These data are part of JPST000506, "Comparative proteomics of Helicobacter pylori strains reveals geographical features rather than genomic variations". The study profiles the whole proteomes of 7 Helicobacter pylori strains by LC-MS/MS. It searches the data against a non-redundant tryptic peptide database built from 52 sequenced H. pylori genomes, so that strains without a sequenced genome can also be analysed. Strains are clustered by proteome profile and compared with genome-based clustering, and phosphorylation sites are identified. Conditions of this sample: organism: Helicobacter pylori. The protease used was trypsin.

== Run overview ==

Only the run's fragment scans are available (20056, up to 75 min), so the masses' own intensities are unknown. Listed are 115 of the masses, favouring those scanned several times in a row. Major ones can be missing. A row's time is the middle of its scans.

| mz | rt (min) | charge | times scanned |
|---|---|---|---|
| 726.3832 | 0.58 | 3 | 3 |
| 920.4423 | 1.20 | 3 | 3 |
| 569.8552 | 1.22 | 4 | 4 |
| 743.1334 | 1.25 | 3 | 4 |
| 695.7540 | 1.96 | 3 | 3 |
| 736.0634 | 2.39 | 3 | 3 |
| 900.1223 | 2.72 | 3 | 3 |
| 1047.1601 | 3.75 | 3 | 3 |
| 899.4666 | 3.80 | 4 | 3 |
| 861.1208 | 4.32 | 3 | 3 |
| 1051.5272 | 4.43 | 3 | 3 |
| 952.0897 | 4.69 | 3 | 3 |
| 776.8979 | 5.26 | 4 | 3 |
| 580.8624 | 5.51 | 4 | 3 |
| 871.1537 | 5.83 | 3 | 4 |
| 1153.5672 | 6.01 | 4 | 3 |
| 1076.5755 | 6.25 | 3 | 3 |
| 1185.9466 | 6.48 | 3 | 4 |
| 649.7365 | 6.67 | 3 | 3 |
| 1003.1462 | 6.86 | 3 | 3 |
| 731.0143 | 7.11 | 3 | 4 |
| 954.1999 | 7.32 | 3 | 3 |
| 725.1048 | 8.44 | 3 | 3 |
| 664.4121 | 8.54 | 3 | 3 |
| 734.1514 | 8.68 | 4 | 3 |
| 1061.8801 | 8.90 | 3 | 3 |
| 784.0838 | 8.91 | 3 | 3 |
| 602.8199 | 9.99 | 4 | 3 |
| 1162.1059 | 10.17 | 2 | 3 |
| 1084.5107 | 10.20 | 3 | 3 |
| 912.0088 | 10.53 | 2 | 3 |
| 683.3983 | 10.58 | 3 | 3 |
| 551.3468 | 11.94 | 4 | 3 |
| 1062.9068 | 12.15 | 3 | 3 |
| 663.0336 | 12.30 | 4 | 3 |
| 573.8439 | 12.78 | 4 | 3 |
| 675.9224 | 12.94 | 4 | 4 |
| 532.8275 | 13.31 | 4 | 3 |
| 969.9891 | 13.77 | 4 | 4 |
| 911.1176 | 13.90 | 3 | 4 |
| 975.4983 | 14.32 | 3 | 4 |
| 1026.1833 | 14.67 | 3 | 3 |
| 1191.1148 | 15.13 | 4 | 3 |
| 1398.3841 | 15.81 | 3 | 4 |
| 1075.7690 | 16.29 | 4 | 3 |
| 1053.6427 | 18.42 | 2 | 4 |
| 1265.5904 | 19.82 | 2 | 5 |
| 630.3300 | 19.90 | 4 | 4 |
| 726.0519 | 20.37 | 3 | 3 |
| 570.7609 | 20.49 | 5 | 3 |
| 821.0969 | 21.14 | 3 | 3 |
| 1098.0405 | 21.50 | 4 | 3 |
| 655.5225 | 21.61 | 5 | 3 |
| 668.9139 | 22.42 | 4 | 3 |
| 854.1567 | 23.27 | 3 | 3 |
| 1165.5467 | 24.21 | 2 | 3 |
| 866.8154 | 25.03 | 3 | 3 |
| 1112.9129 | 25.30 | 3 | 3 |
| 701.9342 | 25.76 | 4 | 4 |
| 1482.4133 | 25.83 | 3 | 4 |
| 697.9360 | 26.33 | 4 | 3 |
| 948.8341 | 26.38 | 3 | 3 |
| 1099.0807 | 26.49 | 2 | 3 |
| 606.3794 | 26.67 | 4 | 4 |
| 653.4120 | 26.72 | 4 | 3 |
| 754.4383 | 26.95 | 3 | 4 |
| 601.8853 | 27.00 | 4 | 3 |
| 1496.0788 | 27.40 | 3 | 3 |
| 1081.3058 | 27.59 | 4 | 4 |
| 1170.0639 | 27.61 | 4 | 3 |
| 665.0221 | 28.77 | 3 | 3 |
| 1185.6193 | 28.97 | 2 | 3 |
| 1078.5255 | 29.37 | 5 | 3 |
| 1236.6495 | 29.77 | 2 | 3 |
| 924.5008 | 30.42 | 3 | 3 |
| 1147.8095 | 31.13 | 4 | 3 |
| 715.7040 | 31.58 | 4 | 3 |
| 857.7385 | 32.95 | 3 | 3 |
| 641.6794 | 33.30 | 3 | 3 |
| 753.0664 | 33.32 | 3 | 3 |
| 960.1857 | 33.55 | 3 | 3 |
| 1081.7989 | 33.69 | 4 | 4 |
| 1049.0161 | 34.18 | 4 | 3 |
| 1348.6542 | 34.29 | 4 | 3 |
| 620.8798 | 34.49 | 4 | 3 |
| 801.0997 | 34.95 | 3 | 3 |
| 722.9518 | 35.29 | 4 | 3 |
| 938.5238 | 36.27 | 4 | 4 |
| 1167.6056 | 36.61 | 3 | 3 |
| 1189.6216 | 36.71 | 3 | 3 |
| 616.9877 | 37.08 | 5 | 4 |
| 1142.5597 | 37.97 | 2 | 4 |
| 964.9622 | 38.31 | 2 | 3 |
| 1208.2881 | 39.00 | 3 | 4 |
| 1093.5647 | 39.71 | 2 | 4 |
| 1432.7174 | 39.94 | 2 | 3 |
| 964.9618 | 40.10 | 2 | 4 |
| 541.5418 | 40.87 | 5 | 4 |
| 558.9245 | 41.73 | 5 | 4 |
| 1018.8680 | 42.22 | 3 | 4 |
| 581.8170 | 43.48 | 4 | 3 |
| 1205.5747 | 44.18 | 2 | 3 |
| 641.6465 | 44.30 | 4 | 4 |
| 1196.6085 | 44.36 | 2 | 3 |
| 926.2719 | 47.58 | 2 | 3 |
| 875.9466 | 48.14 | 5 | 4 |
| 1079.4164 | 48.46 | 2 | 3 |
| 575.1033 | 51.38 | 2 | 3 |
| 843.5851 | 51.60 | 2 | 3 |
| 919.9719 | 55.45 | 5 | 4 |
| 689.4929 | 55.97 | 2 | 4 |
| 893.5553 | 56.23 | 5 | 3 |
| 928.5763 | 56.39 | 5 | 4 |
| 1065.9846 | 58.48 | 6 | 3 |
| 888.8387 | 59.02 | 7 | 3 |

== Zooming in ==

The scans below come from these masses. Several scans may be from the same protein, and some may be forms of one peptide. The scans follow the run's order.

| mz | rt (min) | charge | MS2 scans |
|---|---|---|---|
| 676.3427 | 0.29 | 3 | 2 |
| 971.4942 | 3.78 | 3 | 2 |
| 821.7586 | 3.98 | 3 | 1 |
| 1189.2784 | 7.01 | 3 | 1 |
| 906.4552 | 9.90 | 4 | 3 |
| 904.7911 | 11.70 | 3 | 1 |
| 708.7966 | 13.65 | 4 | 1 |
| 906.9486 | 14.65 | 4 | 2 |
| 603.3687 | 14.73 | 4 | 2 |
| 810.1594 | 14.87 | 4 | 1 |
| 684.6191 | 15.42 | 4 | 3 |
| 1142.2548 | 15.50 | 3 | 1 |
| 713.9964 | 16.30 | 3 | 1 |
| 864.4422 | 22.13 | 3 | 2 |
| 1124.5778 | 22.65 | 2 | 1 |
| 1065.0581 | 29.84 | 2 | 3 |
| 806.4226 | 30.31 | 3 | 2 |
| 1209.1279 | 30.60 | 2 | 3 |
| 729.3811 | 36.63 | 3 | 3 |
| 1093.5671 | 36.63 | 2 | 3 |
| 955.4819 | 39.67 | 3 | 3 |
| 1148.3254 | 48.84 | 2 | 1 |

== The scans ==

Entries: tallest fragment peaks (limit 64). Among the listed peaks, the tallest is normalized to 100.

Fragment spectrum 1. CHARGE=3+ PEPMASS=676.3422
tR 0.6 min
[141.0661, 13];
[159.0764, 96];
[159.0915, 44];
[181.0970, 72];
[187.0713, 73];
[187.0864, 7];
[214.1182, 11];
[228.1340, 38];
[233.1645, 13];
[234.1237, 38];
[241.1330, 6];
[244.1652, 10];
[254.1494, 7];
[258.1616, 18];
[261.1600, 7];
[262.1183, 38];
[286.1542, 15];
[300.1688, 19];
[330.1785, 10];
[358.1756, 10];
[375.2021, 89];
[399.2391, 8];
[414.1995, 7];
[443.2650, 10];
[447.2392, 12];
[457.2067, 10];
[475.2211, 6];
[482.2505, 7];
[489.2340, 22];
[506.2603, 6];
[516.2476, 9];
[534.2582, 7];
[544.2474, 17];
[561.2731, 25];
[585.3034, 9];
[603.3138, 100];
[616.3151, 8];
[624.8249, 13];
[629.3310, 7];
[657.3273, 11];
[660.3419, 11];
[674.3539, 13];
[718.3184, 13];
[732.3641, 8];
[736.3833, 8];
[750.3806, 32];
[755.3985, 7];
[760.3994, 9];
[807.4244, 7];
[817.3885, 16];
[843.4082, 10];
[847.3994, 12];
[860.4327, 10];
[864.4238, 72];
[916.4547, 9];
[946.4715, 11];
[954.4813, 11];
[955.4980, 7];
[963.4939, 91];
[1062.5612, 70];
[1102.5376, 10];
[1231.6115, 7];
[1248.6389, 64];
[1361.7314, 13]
Annotated peaks: 807.4244 y12²⁺ | 864.4238 y13²⁺ +N | 187.0713 b2 +DA | 414.1995 b4 +LN | 561.2731 b5 +F | 674.3539 b6 +L | 860.4327 b7 +W | 544.2474 b5-NH3 | 657.3273 b6-NH3 | 843.4082 b7-NH3 | 159.0764 a2 | 375.2021 LNF internal | 399.2391 LWV internal | 447.2392 FLW internal | 159.0915 immonium W
ID: DALNFLWVVNFPM[+57.0215]FEK
Conf.: 0.30
Other candidates: DALNFLWVVNFPMFE[+57.0215]K (prob. 0.05)
The peaks do not settle the modification site.
From: Aspartate--tRNA(Asp/Asn) ligase (aspS, A0A7K1P144), if the peptide is right

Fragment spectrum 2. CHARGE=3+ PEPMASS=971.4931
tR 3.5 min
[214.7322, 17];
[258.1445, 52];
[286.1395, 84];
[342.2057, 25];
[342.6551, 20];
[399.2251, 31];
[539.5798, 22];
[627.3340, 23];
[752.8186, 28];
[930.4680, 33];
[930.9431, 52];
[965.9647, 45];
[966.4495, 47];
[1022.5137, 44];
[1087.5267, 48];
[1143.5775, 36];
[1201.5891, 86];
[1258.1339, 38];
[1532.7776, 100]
Annotated peaks: 930.4680 y16²⁺ | 965.9647 y17²⁺ +A | 1022.5137 y18²⁺ +I | 1143.5775 y20²⁺ +IE | 286.1395 b2 +D[+57.0215]L | 399.2251 b3 +L | 627.3340 b5 +LD | 1087.5267 y10-H2O | 258.1445 a2 | 342.2057 LLD internal
ID: D[+57.0215]LLLDIEIAPC[+57.0215]EIVRDDDNLALSSR
Conf.: 0.20
Other candidates: [+57.0215]-DLLLDIEIAPC[+57.0215]EIVRDDDNLALSSR (prob. 0.15)
The peaks do not settle the modification site.
From: a variant or close relative of Pantothenate synthetase (panC, A0AAW9KR35), if the peptide is right

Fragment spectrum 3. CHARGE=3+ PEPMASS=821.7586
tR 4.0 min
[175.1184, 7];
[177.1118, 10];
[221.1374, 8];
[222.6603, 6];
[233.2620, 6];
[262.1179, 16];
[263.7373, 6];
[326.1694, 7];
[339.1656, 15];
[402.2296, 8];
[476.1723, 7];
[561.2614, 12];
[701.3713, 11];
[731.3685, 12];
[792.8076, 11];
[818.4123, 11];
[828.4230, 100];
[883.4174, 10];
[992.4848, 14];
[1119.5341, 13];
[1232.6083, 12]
Annotated peaks: 175.1184 y1 +R | 561.2614 y5 | 731.3685 y7 +GI | 828.4230 y8 +P | 1119.5341 y11 +GAY | 883.4174 y17²⁺ | 262.1179 b2 +FN
ID: FNLPILM[+15.9949]LVDTAGAYPGIGAEER
Conf.: 0.90
Other candidates: n/a
From: Acetyl-coenzyme A carboxylase carboxyl transferase subunit alpha (accA, O25283)

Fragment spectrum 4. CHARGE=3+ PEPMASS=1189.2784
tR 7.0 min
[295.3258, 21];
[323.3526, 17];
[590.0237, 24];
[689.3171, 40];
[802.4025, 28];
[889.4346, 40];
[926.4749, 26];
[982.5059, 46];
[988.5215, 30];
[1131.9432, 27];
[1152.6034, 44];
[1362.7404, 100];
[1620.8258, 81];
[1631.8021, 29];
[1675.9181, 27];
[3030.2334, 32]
Annotated peaks: 982.5059 y9 | 1152.6034 y11 +AV | 1362.7404 y13 +PL | 1620.8258 y16 +SGN | 689.3171 b6 | 802.4025 b7 +L | 889.4346 b8 +S
ID: AEIM[+15.9949]DLLSPIGGVYQAGTLSGNPLAVC[+57.0215]AGLSALYK
Conf.: 0.60
Other candidates: n/a
From: Glutamate-1-semialdehyde 2,1-aminomutase (hemL, Q9ZMD0), if the peptide is right

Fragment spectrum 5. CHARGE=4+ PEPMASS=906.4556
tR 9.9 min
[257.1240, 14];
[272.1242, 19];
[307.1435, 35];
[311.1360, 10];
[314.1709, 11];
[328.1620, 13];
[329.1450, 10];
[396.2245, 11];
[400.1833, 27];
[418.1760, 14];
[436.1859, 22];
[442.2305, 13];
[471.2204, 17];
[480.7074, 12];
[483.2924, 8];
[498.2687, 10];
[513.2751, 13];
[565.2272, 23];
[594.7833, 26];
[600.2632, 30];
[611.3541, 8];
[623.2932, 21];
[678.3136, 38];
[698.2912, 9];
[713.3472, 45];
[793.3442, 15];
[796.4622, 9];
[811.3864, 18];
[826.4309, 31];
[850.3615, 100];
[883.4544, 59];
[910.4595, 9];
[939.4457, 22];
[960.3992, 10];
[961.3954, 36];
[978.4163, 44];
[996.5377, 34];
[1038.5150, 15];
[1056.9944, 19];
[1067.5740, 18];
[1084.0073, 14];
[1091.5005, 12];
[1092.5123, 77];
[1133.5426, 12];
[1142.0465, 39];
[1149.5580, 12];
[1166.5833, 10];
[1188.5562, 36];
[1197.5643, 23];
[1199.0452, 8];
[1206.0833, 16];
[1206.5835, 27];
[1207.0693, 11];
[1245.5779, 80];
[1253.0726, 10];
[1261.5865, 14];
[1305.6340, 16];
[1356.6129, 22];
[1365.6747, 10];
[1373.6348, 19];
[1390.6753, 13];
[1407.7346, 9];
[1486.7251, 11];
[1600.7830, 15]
Annotated peaks: 307.1435 y2 +C[+57.0215]K | 436.1859 y3 +E | 565.2272 y4 +E | 678.3136 y5 +L | 793.3442 y6 +D | 850.3615 y7 +G | 978.4163 y8 +Q | 1091.5005 y9 +I | 1188.5562 y10 +P | 594.7833 y10²⁺ | 1245.5779 y11 +G | 623.2932 y11²⁺ | 1373.6348 y12 +Q | 1486.7251 y13 +I | 257.1240 b3 +ANA | 418.1760 y3-H2O | 961.3954 y8-NH3 | 480.7074 y8-H2O²⁺ | 1356.6129 y12-NH3 | 311.1360 QAE-H2O internal | 314.1709 AEI internal | 329.1450 QAE internal | 396.2245 IQGP internal | 400.1833 AQAE internal | 442.2305 QAEI internal | 1092.5123 y9 iso1
ID: ANAQAEILNLAKQVADNFHSIQGPIQGDLEEC[+57.0215]K at M+1
Conf.: 0.90
Other candidates: n/a
From: SabA N-terminal extracellular adhesion domain-containing protein (BB432_01705, A0AAX0RKH3)

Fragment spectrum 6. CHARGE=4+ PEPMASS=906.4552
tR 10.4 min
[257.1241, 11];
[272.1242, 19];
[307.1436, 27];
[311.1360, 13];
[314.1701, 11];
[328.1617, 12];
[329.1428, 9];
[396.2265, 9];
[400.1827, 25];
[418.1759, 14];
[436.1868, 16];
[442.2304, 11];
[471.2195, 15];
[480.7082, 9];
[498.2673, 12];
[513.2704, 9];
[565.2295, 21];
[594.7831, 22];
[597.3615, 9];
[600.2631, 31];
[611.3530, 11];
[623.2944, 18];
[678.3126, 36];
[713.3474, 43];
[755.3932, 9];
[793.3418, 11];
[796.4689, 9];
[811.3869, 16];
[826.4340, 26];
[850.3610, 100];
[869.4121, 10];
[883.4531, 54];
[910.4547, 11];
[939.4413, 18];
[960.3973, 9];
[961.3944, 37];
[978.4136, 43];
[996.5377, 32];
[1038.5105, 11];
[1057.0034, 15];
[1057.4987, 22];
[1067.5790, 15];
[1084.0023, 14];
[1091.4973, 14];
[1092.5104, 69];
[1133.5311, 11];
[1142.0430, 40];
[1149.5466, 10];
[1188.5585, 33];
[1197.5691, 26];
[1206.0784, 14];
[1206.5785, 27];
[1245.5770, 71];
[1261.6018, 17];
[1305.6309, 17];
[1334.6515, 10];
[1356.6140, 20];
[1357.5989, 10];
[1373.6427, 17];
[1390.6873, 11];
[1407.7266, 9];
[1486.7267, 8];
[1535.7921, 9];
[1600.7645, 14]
Annotated peaks: 307.1436 y2 +C[+57.0215]K | 436.1868 y3 +E | 565.2295 y4 +E | 678.3126 y5 +L | 793.3418 y6 +D | 850.3610 y7 +G | 978.4136 y8 +Q | 1091.4973 y9 +I | 1188.5585 y10 +P | 594.7831 y10²⁺ | 1245.5770 y11 +G | 623.2944 y11²⁺ | 1373.6427 y12 +Q | 1486.7267 y13 +I | 257.1241 b3 +ANA | 418.1759 y3-H2O | 961.3944 y8-NH3 | 480.7082 y8-H2O²⁺ | 1356.6140 y12-NH3 | 311.1360 QAE-H2O internal | 314.1701 AEI internal | 329.1428 QAE internal | 396.2265 IQGP internal | 400.1827 AQAE internal | 442.2304 QAEI internal | 1092.5104 y9 iso1 | 1357.5989 y12-NH3 iso1
ID: ANAQAEILNLAKQVADNFHSIQGPIQGDLEEC[+57.0215]K at M+1
Conf.: 0.30
Other candidates: ANAQAEILN[+0.9840]LAKQVADNFHSIQGPIQGDLEEC[+57.0215]K (prob. 0.30); ANAQ[+0.9840]AEILNLAKQVADNFHSIQGPIQGDLEEC[+57.0215]K (prob. 0.05); ANAQAEILNLAKQ[+0.9840]VADNFHSIQGPIQGDLEEC[+57.0215]K (prob. 0.05)
From: SabA N-terminal extracellular adhesion domain-containing protein (BB432_01705, A0AAX0RKH3), if the peptide is right

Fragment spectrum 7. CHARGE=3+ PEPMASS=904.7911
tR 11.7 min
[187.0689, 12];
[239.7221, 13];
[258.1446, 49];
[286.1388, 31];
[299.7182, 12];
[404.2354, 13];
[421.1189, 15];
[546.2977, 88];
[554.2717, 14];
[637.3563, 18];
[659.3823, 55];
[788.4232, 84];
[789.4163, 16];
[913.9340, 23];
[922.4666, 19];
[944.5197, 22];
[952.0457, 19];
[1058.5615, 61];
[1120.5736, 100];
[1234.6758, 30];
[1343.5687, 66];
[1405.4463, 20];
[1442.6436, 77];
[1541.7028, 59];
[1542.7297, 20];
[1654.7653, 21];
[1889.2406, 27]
Annotated peaks: 546.2977 y6 | 659.3823 y7 +L | 788.4232 y8 +E | 944.5197 y10 +GV | 1058.5615 y11 +N | 286.1388 b2 +D[+57.0215]L | 1343.5687 b11 | 1442.6436 b12 +V | 1541.7028 b13 +V | 258.1446 a2 | 789.4163 y8 iso1 | 1542.7297 b13 iso1
ID: D[+57.0215]LEEIEAHAYDVVLNGVELGGGSIR
Conf.: 0.20
Other candidates: [+57.0215]-DLEEIEAHAYDVVLNGVELGGGSIR (prob. 0.05); [+57.0215]-DIEEIEAHAYDVVLNGVELGGGSIR (prob. 0.05)
From: Aspartate--tRNA(Asp/Asn) ligase (aspS, A0A7K1P144), if the peptide is right

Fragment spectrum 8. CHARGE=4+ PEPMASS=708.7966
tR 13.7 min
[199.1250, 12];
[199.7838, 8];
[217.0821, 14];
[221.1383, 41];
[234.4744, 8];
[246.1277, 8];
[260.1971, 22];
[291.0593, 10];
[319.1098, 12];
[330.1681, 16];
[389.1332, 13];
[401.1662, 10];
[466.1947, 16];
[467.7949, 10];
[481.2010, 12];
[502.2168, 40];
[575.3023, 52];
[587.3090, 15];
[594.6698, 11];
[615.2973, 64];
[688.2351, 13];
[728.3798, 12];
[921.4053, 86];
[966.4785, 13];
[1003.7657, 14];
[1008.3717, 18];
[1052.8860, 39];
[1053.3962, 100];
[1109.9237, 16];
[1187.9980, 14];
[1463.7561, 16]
Annotated peaks: none made
ID: no reliable match

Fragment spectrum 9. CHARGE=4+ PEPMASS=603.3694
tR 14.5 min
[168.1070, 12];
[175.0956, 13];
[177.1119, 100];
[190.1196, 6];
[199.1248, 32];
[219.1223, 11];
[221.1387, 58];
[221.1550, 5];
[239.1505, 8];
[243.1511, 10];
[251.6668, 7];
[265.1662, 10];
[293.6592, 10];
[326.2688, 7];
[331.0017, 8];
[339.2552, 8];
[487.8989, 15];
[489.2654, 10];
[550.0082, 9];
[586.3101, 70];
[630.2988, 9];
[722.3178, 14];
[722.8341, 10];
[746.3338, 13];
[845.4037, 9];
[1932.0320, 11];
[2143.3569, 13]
Annotated peaks: none made
ID: unidentified

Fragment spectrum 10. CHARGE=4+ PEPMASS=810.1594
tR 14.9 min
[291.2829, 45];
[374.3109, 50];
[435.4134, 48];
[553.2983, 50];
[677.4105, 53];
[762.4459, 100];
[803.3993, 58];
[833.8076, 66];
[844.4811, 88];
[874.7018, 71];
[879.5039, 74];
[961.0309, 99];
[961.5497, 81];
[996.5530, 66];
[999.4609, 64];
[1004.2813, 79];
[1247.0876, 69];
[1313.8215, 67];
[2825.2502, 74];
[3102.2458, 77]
Annotated peaks: 677.4105 y11²⁺ | 762.4459 y13²⁺ +AV | 879.5039 y15²⁺ +AY | 961.0309 y16²⁺ +Y | 996.5530 y17²⁺ +A
ID: LDYTSSTSNNYAYAYAVETLLNLEIPRR
Conf.: 0.60
Other candidates: n/a
From: NADH-quinone oxidoreductase subunit D (nuoD, Q9ZJW4), if the peptide is right

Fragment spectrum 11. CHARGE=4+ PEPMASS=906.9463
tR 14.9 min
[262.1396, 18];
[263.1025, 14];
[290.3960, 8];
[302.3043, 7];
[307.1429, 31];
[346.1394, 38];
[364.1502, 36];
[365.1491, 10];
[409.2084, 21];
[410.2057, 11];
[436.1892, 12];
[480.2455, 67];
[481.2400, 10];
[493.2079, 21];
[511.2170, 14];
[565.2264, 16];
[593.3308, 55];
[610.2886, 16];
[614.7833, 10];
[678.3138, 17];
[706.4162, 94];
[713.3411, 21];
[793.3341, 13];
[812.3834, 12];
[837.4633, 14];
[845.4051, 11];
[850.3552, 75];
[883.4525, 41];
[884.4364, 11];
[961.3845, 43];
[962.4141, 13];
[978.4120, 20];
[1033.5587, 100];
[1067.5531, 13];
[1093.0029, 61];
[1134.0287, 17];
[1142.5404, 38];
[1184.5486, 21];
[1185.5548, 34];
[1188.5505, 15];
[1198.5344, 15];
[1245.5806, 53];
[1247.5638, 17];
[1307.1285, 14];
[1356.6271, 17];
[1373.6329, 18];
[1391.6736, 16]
Annotated peaks: 307.1429 y2 +C[+57.0215]K | 436.1892 y3 +E | 565.2264 y4 +E | 678.3138 y5 +L | 793.3341 y6 +D | 850.3552 y7 +G | 978.4120 y8 +Q | 1188.5505 y10 +PI | 1245.5806 y11 +G | 1373.6329 y12 +Q | 1184.5486 y32³⁺ | 961.3845 y8-NH3 | 614.7833 y11-NH3²⁺ | 1356.6271 y12-NH3
ID: AN[+0.9840]AQAEILNLAQQVADNFHSIQGPIQGDLEEC[+57.0215]K at M+2
Conf.: 0.30
Other candidates: ANAQAEILNLAQQVADNFHSIQGPIQGDLEEC[+57.0215]K at M+3 (prob. 0.20); ANAQAEILN[+0.9840]LAQQVADNFHSIQGPIQGDLEEC[+57.0215]K at M+2 (prob. 0.15); ANAQAEILNLAQQVADN[+0.9840]FHSIQGPIQGDLEEC[+57.0215]K at M+2 (prob. 0.10)
The extra dalton could be deamidation or an isotope peak.
From: a variant or close relative of SabA N-terminal extracellular adhesion domain-containing protein (BB432_01705, A0AAX0RKH3), if the peptide is right

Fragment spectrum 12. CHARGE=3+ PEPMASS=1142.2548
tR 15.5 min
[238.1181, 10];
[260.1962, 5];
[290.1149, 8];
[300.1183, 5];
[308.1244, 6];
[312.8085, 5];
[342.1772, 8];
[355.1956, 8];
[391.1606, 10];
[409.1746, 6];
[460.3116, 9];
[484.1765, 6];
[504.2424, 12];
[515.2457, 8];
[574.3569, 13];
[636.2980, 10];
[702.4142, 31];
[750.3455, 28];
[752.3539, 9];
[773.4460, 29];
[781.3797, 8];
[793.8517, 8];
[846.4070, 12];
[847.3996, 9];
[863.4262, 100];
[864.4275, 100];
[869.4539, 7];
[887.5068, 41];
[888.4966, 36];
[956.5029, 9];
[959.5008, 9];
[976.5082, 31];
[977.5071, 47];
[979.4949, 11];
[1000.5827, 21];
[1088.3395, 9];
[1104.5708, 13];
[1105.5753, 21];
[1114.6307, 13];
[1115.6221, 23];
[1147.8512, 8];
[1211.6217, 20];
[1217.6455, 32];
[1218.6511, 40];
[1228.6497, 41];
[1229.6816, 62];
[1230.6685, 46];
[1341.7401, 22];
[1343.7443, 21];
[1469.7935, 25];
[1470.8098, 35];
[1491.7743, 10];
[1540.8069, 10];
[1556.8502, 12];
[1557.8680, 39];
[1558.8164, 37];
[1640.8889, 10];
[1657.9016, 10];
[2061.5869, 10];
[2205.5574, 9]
Annotated peaks: none made
ID: no peptide assigned

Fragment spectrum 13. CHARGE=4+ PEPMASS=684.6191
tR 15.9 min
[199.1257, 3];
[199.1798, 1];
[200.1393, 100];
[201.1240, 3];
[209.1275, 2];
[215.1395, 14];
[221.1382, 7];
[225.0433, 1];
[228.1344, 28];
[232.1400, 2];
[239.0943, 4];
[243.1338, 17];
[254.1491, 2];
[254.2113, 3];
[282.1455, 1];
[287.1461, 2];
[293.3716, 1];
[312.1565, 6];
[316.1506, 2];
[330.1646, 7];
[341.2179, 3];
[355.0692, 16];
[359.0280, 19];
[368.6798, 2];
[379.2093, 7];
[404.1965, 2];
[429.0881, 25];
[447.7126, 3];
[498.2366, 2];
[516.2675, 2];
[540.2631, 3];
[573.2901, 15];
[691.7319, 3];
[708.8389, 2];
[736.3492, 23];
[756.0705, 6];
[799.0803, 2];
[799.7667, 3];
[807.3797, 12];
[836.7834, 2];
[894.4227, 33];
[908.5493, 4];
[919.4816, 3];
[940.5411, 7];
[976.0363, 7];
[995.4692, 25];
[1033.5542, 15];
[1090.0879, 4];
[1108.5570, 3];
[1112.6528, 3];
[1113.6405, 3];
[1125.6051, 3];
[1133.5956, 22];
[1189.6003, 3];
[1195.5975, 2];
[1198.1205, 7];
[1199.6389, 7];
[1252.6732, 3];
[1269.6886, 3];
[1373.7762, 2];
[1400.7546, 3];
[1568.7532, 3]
Annotated peaks: 1198.1205 y21²⁺ | 799.0803 y21³⁺ | 836.7834 y22³⁺ +L | 228.1344 b2 +QV | 341.2179 b3 +L | 1189.6003 y21-NH3²⁺ | 200.1393 a2 | 316.1506 ESV internal
ID: QVLNALNTLSKHPIWQSNQESVTK
Conf.: 0.45
Other candidates: n/a
From: Restriction endonuclease (BB413_01575, A0A2A6XFU4), if the peptide is right

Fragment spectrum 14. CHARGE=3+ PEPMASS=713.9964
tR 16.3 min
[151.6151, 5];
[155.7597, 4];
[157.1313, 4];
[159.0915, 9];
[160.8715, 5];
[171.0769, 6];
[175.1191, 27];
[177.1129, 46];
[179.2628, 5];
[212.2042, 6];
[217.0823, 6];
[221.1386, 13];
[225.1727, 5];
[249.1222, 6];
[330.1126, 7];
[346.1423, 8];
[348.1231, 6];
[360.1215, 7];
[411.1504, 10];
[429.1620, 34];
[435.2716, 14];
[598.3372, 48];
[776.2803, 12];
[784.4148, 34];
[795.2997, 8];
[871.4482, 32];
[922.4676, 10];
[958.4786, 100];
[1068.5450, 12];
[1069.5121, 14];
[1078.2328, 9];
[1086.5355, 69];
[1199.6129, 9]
Annotated peaks: 175.1191 y1 +R | 435.2716 y3 +FL | 598.3372 y4 +Y | 784.4148 y5 +W | 871.4482 y6 +S | 958.4786 y7 +S | 1086.5355 y8 +Q | 1199.6129 y9 +I | 1069.5121 y8-NH3 | 429.1620 b4-H2O | 776.2803 b7-H2O | 217.0823 TD internal | 249.1222 TF internal | 330.1126 DTM-H2O internal | 348.1231 DTM internal | 159.0915 immonium W
ID: ETDTMDTFIQSSWYFLR
Conf.: 0.99
Other candidates: n/a
From: Leucine--tRNA ligase (leuS, Q9ZJ63)

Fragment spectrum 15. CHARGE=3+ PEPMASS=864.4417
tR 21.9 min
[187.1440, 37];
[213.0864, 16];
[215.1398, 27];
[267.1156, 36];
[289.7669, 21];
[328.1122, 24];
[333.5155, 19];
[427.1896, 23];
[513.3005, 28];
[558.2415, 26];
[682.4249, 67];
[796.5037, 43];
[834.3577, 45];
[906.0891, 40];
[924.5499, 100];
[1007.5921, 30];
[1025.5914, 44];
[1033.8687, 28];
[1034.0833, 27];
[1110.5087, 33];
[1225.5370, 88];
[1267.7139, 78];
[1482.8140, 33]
Annotated peaks: 558.2415 y4 | 834.3577 y6 +EF | 1110.5087 y8 +YL | 1225.5370 y9 +D | 682.4249 b6 | 924.5499 b8 +LE | 1025.5914 b9 +T | 513.3005 b9²⁺ | 1267.7139 b11 +LE | 1007.5921 b9-H2O | 187.1440 TL-CO internal | 215.1398 TL internal
ID: RLGLEILETLEVDYLEFC[+57.0215]NHK
Conf.: 0.90
Other candidates: n/a
From: Pantothenate synthetase (panC, A0AAW9KR35)

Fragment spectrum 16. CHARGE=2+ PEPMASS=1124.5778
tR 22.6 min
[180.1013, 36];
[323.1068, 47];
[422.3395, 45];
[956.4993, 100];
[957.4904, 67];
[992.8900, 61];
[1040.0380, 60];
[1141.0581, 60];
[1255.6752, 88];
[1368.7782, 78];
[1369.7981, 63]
Annotated peaks: 956.4993 y8 | 1255.6752 y11 +SVI | 1368.7782 y12 +L | 957.4904 y8 iso1 | 1369.7981 y12 iso1
ID: DAVNYGM[+15.9949]ILSVISC[+57.0215]IQHLAK
Conf.: 0.60
Other candidates: n/a
From: a variant or close relative of Type III pantothenate kinase (coaX, Q9ZKY6), if the peptide is right

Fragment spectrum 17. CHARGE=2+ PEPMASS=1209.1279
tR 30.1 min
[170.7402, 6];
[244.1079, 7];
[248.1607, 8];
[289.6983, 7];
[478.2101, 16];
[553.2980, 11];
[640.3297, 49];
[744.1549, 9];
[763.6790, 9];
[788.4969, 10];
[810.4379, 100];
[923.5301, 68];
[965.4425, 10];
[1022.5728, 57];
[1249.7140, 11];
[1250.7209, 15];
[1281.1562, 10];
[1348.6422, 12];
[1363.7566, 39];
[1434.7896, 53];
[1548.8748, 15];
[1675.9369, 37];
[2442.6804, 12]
Annotated peaks: 248.1607 y2 +TK | 553.2980 y5 +TGF | 640.3297 y6 +S | 810.4379 y8 +GL | 1249.7140 y12 | 1363.7566 y13 +N | 1434.7896 y14 +A | 1675.9369 y17 +GAL | 478.2101 b4 | 965.4425 b9-H2O | 244.1079 WG internal | 1250.7209 y12 iso1
ID: AYWGTYGALANNIVIGLSTGFTK
Conf.: 0.99
Other candidates: n/a
From: a variant or close relative of Large ribosomal subunit protein uL6 (rplF, P56034)

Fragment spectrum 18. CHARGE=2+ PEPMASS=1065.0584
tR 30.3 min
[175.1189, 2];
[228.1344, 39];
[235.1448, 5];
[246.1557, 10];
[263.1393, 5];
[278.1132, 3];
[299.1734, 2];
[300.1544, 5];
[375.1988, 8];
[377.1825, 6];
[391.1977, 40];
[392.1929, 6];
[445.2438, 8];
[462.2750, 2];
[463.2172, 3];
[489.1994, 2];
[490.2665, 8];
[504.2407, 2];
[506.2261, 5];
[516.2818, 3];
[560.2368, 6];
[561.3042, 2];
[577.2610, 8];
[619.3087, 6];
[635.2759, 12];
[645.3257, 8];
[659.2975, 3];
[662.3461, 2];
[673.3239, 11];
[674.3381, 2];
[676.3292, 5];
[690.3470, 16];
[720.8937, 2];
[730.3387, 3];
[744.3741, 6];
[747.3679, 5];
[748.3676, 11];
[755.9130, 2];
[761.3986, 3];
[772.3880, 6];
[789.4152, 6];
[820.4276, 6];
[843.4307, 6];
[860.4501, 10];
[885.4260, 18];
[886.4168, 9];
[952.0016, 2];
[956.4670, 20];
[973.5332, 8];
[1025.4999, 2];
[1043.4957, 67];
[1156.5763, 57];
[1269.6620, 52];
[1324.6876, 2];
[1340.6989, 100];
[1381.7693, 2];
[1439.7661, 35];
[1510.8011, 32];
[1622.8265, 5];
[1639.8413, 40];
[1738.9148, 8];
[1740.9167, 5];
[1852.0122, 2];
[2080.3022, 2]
Annotated peaks: 175.1189 y1 +R | 246.1557 y2 +A | 375.1988 y3 +E | 504.2407 y4 +E | 635.2759 y5 +M | 748.3676 y6 +I | 885.4260 y7 +H | 956.4670 y8 +A | 1043.4957 y9 +S | 1156.5763 y10 +I | 1269.6620 y11 +L | 1340.6989 y12 +A | 1439.7661 y13 +V | 1510.8011 y14 +A | 755.9130 y14²⁺ | 1639.8413 y15 +E | 820.4276 y15²⁺ | 1738.9148 y16 +V | 228.1344 b2 +LN | 391.1977 b3 +Y | 490.2665 b4 +V | 619.3087 b5 +E | 690.3470 b6 +A | 789.4152 b7 +V | 860.4501 b8 +A | 973.5332 b9 +L | 662.3461 y12-NH3²⁺ | 1622.8265 y15-NH3 | 673.3239 b6-NH3 | 772.3880 b7-NH3 | 843.4307 b8-NH3 | 462.2750 a4 | 235.1448 YV-CO internal | 263.1393 YV internal | 278.1132 NY internal | 300.1544 VEA internal | 377.1825 NYV internal | 463.2172 YVEA internal | 506.2261 NYVE internal | 674.3381 b6-NH3 iso1 | 886.4168 y7 iso1
ID: LNYVEAVALISAHIMEEAR
Conf.: 0.99
Other candidates: n/a
From: Urease subunit alpha (ureA, P14916)

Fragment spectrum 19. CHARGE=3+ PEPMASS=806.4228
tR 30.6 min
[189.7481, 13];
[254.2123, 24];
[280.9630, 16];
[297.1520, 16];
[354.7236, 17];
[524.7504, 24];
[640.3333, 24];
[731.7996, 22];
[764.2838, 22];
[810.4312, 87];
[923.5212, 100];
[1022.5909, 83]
Annotated peaks: 640.3333 y6 | 810.4312 y8 +GL | 923.5212 y9 +I | 1022.5909 y10 +V
ID: AYWGTYGALANNIVIGLSTGFTK
Conf.: 0.60
Other candidates: n/a
From: a variant or close relative of Large ribosomal subunit protein uL6 (rplF, P56034), if the peptide is right

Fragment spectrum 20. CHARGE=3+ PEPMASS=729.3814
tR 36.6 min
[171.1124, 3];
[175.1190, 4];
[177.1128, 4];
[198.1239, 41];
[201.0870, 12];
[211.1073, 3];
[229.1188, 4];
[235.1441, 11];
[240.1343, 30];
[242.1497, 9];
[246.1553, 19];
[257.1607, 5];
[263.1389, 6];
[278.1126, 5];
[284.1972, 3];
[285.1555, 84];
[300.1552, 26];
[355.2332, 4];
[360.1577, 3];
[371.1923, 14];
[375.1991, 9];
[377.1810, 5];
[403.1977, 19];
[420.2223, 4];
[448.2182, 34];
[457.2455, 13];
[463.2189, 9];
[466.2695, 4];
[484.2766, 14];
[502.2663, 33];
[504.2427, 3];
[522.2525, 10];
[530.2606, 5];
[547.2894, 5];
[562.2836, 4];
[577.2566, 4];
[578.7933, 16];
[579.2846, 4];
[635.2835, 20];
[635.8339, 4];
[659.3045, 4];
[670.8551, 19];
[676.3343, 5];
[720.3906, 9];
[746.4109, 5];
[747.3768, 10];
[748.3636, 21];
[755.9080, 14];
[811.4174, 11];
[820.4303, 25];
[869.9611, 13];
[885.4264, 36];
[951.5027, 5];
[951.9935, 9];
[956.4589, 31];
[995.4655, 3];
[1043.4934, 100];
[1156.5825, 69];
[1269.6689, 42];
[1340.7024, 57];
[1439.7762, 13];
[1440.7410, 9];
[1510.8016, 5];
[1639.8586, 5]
Compared with scan 18, the neutral mass is about 57.02 Da heavier. Shared peaks include that scan's y10, y11, y12, y13, y14, y14²⁺, y15 and y15²⁺. Moved by the same mass: scan 18's b2 to 285.1555, b3 to 448.2182, b4 to 547.2894, b5 to 676.3343, b6 to 747.3768.
Annotated peaks: 175.1190 y1 +R | 246.1553 y2 +A | 375.1991 y3 +E | 504.2427 y4 +E | 635.2835 y5 +M | 748.3636 y6 +I | 885.4264 y7 +H | 956.4589 y8 +A | 1043.4934 y9 +S | 522.2525 y9²⁺ | 1156.5825 y10 +I | 578.7933 y10²⁺ | 1269.6689 y11 +L | 1340.7024 y12 +A | 670.8551 y12²⁺ | 1439.7762 y13 +V | 720.3906 y13²⁺ | 1510.8016 y14 +A | 755.9080 y14²⁺ | 1639.8586 y15 +E | 820.4303 y15²⁺ | 869.9611 y16²⁺ +V | 951.5027 y17²⁺ +Y | 171.1124 b1 +[+57.0215]-L | 285.1555 b2 +N | 448.2182 b3 +Y | 547.2894 b4 +V | 676.3343 b5 +E | 747.3768 b6 +A | 811.4174 y15-H2O²⁺ | 530.2606 b4-NH3 | 659.3045 b5-NH3 | 257.1607 a2 | 420.2223 a3 | 201.0870 EA internal | 211.1073 VE-H2O internal | 229.1188 VE internal | 235.1441 YV-CO internal | 242.1497 AVA internal | 263.1389 YV internal | 278.1126 NY internal | 284.1972 VAL internal | 300.1552 VEA internal | 355.2332 AVAL internal | 371.1923 EAVA internal | 377.1810 NYV internal | 463.2189 YVEA internal | 951.9935 y17²⁺ iso1
ID: [+57.0215]-LNYVEAVALISAHIMEEAR
Conf.: 0.75
Other candidates: n/a
From: Urease subunit alpha (ureA, P14916), if the peptide is right

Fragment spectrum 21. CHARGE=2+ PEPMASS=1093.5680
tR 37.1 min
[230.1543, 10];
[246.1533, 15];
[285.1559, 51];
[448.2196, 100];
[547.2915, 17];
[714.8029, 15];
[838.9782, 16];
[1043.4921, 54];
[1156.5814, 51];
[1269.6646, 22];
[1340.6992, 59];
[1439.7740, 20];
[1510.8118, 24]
Compared with scan 18, the neutral mass is about 57.02 Da heavier. Shared peaks include that scan's y2, y9, y10, y11, y12, y13 and y14. Moved by the same mass: scan 18's b2 to 285.1559, b3 to 448.2196, b4 to 547.2915.
Annotated peaks: 246.1533 y2 +AR | 1043.4921 y9 | 1156.5814 y10 +I | 1269.6646 y11 +L | 1340.6992 y12 +A | 1439.7740 y13 +V | 1510.8118 y14 +A | 285.1559 b2 +[+57.0215]-LN | 448.2196 b3 +Y | 547.2915 b4 +V
ID: [+57.0215]-LNYVEAVALISAHIMEEAR
Conf.: 0.70
Other candidates: n/a
From: Urease subunit alpha (ureA, P14916), if the peptide is right

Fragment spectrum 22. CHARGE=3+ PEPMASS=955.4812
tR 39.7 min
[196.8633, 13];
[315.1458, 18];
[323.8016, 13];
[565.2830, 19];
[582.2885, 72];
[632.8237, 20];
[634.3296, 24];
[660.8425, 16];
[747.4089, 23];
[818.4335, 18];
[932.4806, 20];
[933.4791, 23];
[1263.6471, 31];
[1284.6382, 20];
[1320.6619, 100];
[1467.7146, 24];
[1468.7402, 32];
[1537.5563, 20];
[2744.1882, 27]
Annotated peaks: 634.3296 y5 | 747.4089 y6 +I | 818.4335 y7 +A | 932.4806 y8 +N | 1263.6471 y11 +PSF | 1320.6619 y12 +G | 660.8425 y12²⁺ | 1467.7146 y13 +F | 315.1458 b3 +AWG | 1284.6382 b13 | 582.2885 PGNVVD internal | 933.4791 y8 iso1 | 1468.7402 y13 iso1
ID: AWGLSSTPGNVVDIFGPSFNAINEMIK
Conf.: 0.90
Other candidates: n/a
From: SabA N-terminal extracellular adhesion domain-containing protein (BB432_01705, A0AAX0RKH3)

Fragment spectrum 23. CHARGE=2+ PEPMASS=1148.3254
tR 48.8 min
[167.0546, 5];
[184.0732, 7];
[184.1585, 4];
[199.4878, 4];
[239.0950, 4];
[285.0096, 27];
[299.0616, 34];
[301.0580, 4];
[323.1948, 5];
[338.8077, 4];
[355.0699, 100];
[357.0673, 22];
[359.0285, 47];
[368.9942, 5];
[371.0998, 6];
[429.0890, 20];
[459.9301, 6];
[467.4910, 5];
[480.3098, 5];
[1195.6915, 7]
Annotated peaks: none made
ID: no peptide assigned

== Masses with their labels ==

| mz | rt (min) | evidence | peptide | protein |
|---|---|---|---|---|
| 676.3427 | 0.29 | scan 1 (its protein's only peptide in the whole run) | DALNFLWVVNFPM[+57.0215]FEK (only a guess) | aspS, if the peptide is right (rests on one peptide) |
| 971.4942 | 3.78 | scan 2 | D[+57.0215]LLLDIEIAPC[+57.0215]EIVRDDDNLALSSR (only a guess) | a variant or close relative of panC, if the peptide is right |
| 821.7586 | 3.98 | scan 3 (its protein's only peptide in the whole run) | FNLPILM[+15.9949]LVDTAGAYPGIGAEER | accA (rests on one peptide) |
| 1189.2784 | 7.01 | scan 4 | AEIM[+15.9949]DLLSPIGGVYQAGTLSGNPLAVC[+57.0215]AGLSALYK (uncertain) | hemL, if the peptide is right |
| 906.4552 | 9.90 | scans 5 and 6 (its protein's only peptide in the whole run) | ANAQAEILNLAKQVADNFHSIQGPIQGDLEEC[+57.0215]K at M+1 | SabA N-terminal extracellular adhesion domain-containing protein (A0AAX0RKH3) (rests on one peptide) |
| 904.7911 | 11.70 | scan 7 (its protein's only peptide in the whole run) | D[+57.0215]LEEIEAHAYDVVLNGVELGGGSIR (only a guess) | aspS, if the peptide is right (rests on one peptide) |
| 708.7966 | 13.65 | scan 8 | no label | - |
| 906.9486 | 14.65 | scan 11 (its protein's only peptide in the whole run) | AN[+0.9840]AQAEILNLAQQVADNFHSIQGPIQGDLEEC[+57.0215]K at M+2 (only a guess) | a variant or close relative of SabA N-terminal extracellular adhesion domain-containing protein (A0AAX0RKH3), if the peptide is right (rests on one peptide) |
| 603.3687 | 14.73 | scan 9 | no label | - |
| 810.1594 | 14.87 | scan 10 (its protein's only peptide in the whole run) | LDYTSSTSNNYAYAYAVETLLNLEIPRR (uncertain) | nuoD, if the peptide is right (rests on one peptide) |
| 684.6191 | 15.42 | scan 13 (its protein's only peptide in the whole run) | QVLNALNTLSKHPIWQSNQESVTK (only a guess) | Restriction endonuclease (A0A2A6XFU4), if the peptide is right (rests on one peptide) |
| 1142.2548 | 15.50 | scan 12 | no label | - |
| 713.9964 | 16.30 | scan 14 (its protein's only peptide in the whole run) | ETDTMDTFIQSSWYFLR | leuS (rests on one peptide) |
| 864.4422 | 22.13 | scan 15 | RLGLEILETLEVDYLEFC[+57.0215]NHK | panC |
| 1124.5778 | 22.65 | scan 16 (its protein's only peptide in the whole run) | DAVNYGM[+15.9949]ILSVISC[+57.0215]IQHLAK (uncertain) | a variant or close relative of coaX, if the peptide is right (rests on one peptide) |
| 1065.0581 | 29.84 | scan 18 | LNYVEAVALISAHIMEEAR | ureA |
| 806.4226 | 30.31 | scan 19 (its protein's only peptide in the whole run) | AYWGTYGALANNIVIGLSTGFTK (uncertain) | a variant or close relative of rplF, if the peptide is right (rests on one peptide) |
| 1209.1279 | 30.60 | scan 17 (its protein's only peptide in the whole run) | AYWGTYGALANNIVIGLSTGFTK | a variant or close relative of rplF (rests on one peptide) |
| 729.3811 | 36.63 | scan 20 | [+57.0215]-LNYVEAVALISAHIMEEAR (uncertain) | ureA, if the peptide is right |
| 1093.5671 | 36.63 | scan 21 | [+57.0215]-LNYVEAVALISAHIMEEAR (uncertain) | ureA, if the peptide is right |
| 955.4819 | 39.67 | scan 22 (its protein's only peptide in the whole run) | AWGLSSTPGNVVDIFGPSFNAINEMIK | SabA N-terminal extracellular adhesion domain-containing protein (A0AAX0RKH3) (rests on one peptide) |
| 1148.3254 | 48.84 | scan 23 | no label | - |

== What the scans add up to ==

- Scans 5 and 22: 2 peptides of SabA N-terminal extracellular adhesion domain-containing protein (BB432_01705, A0AAX0RKH3). These scans cover residues 281-307 and 351-383 of its 693 residues. Scans 6 and 11 may belong here too.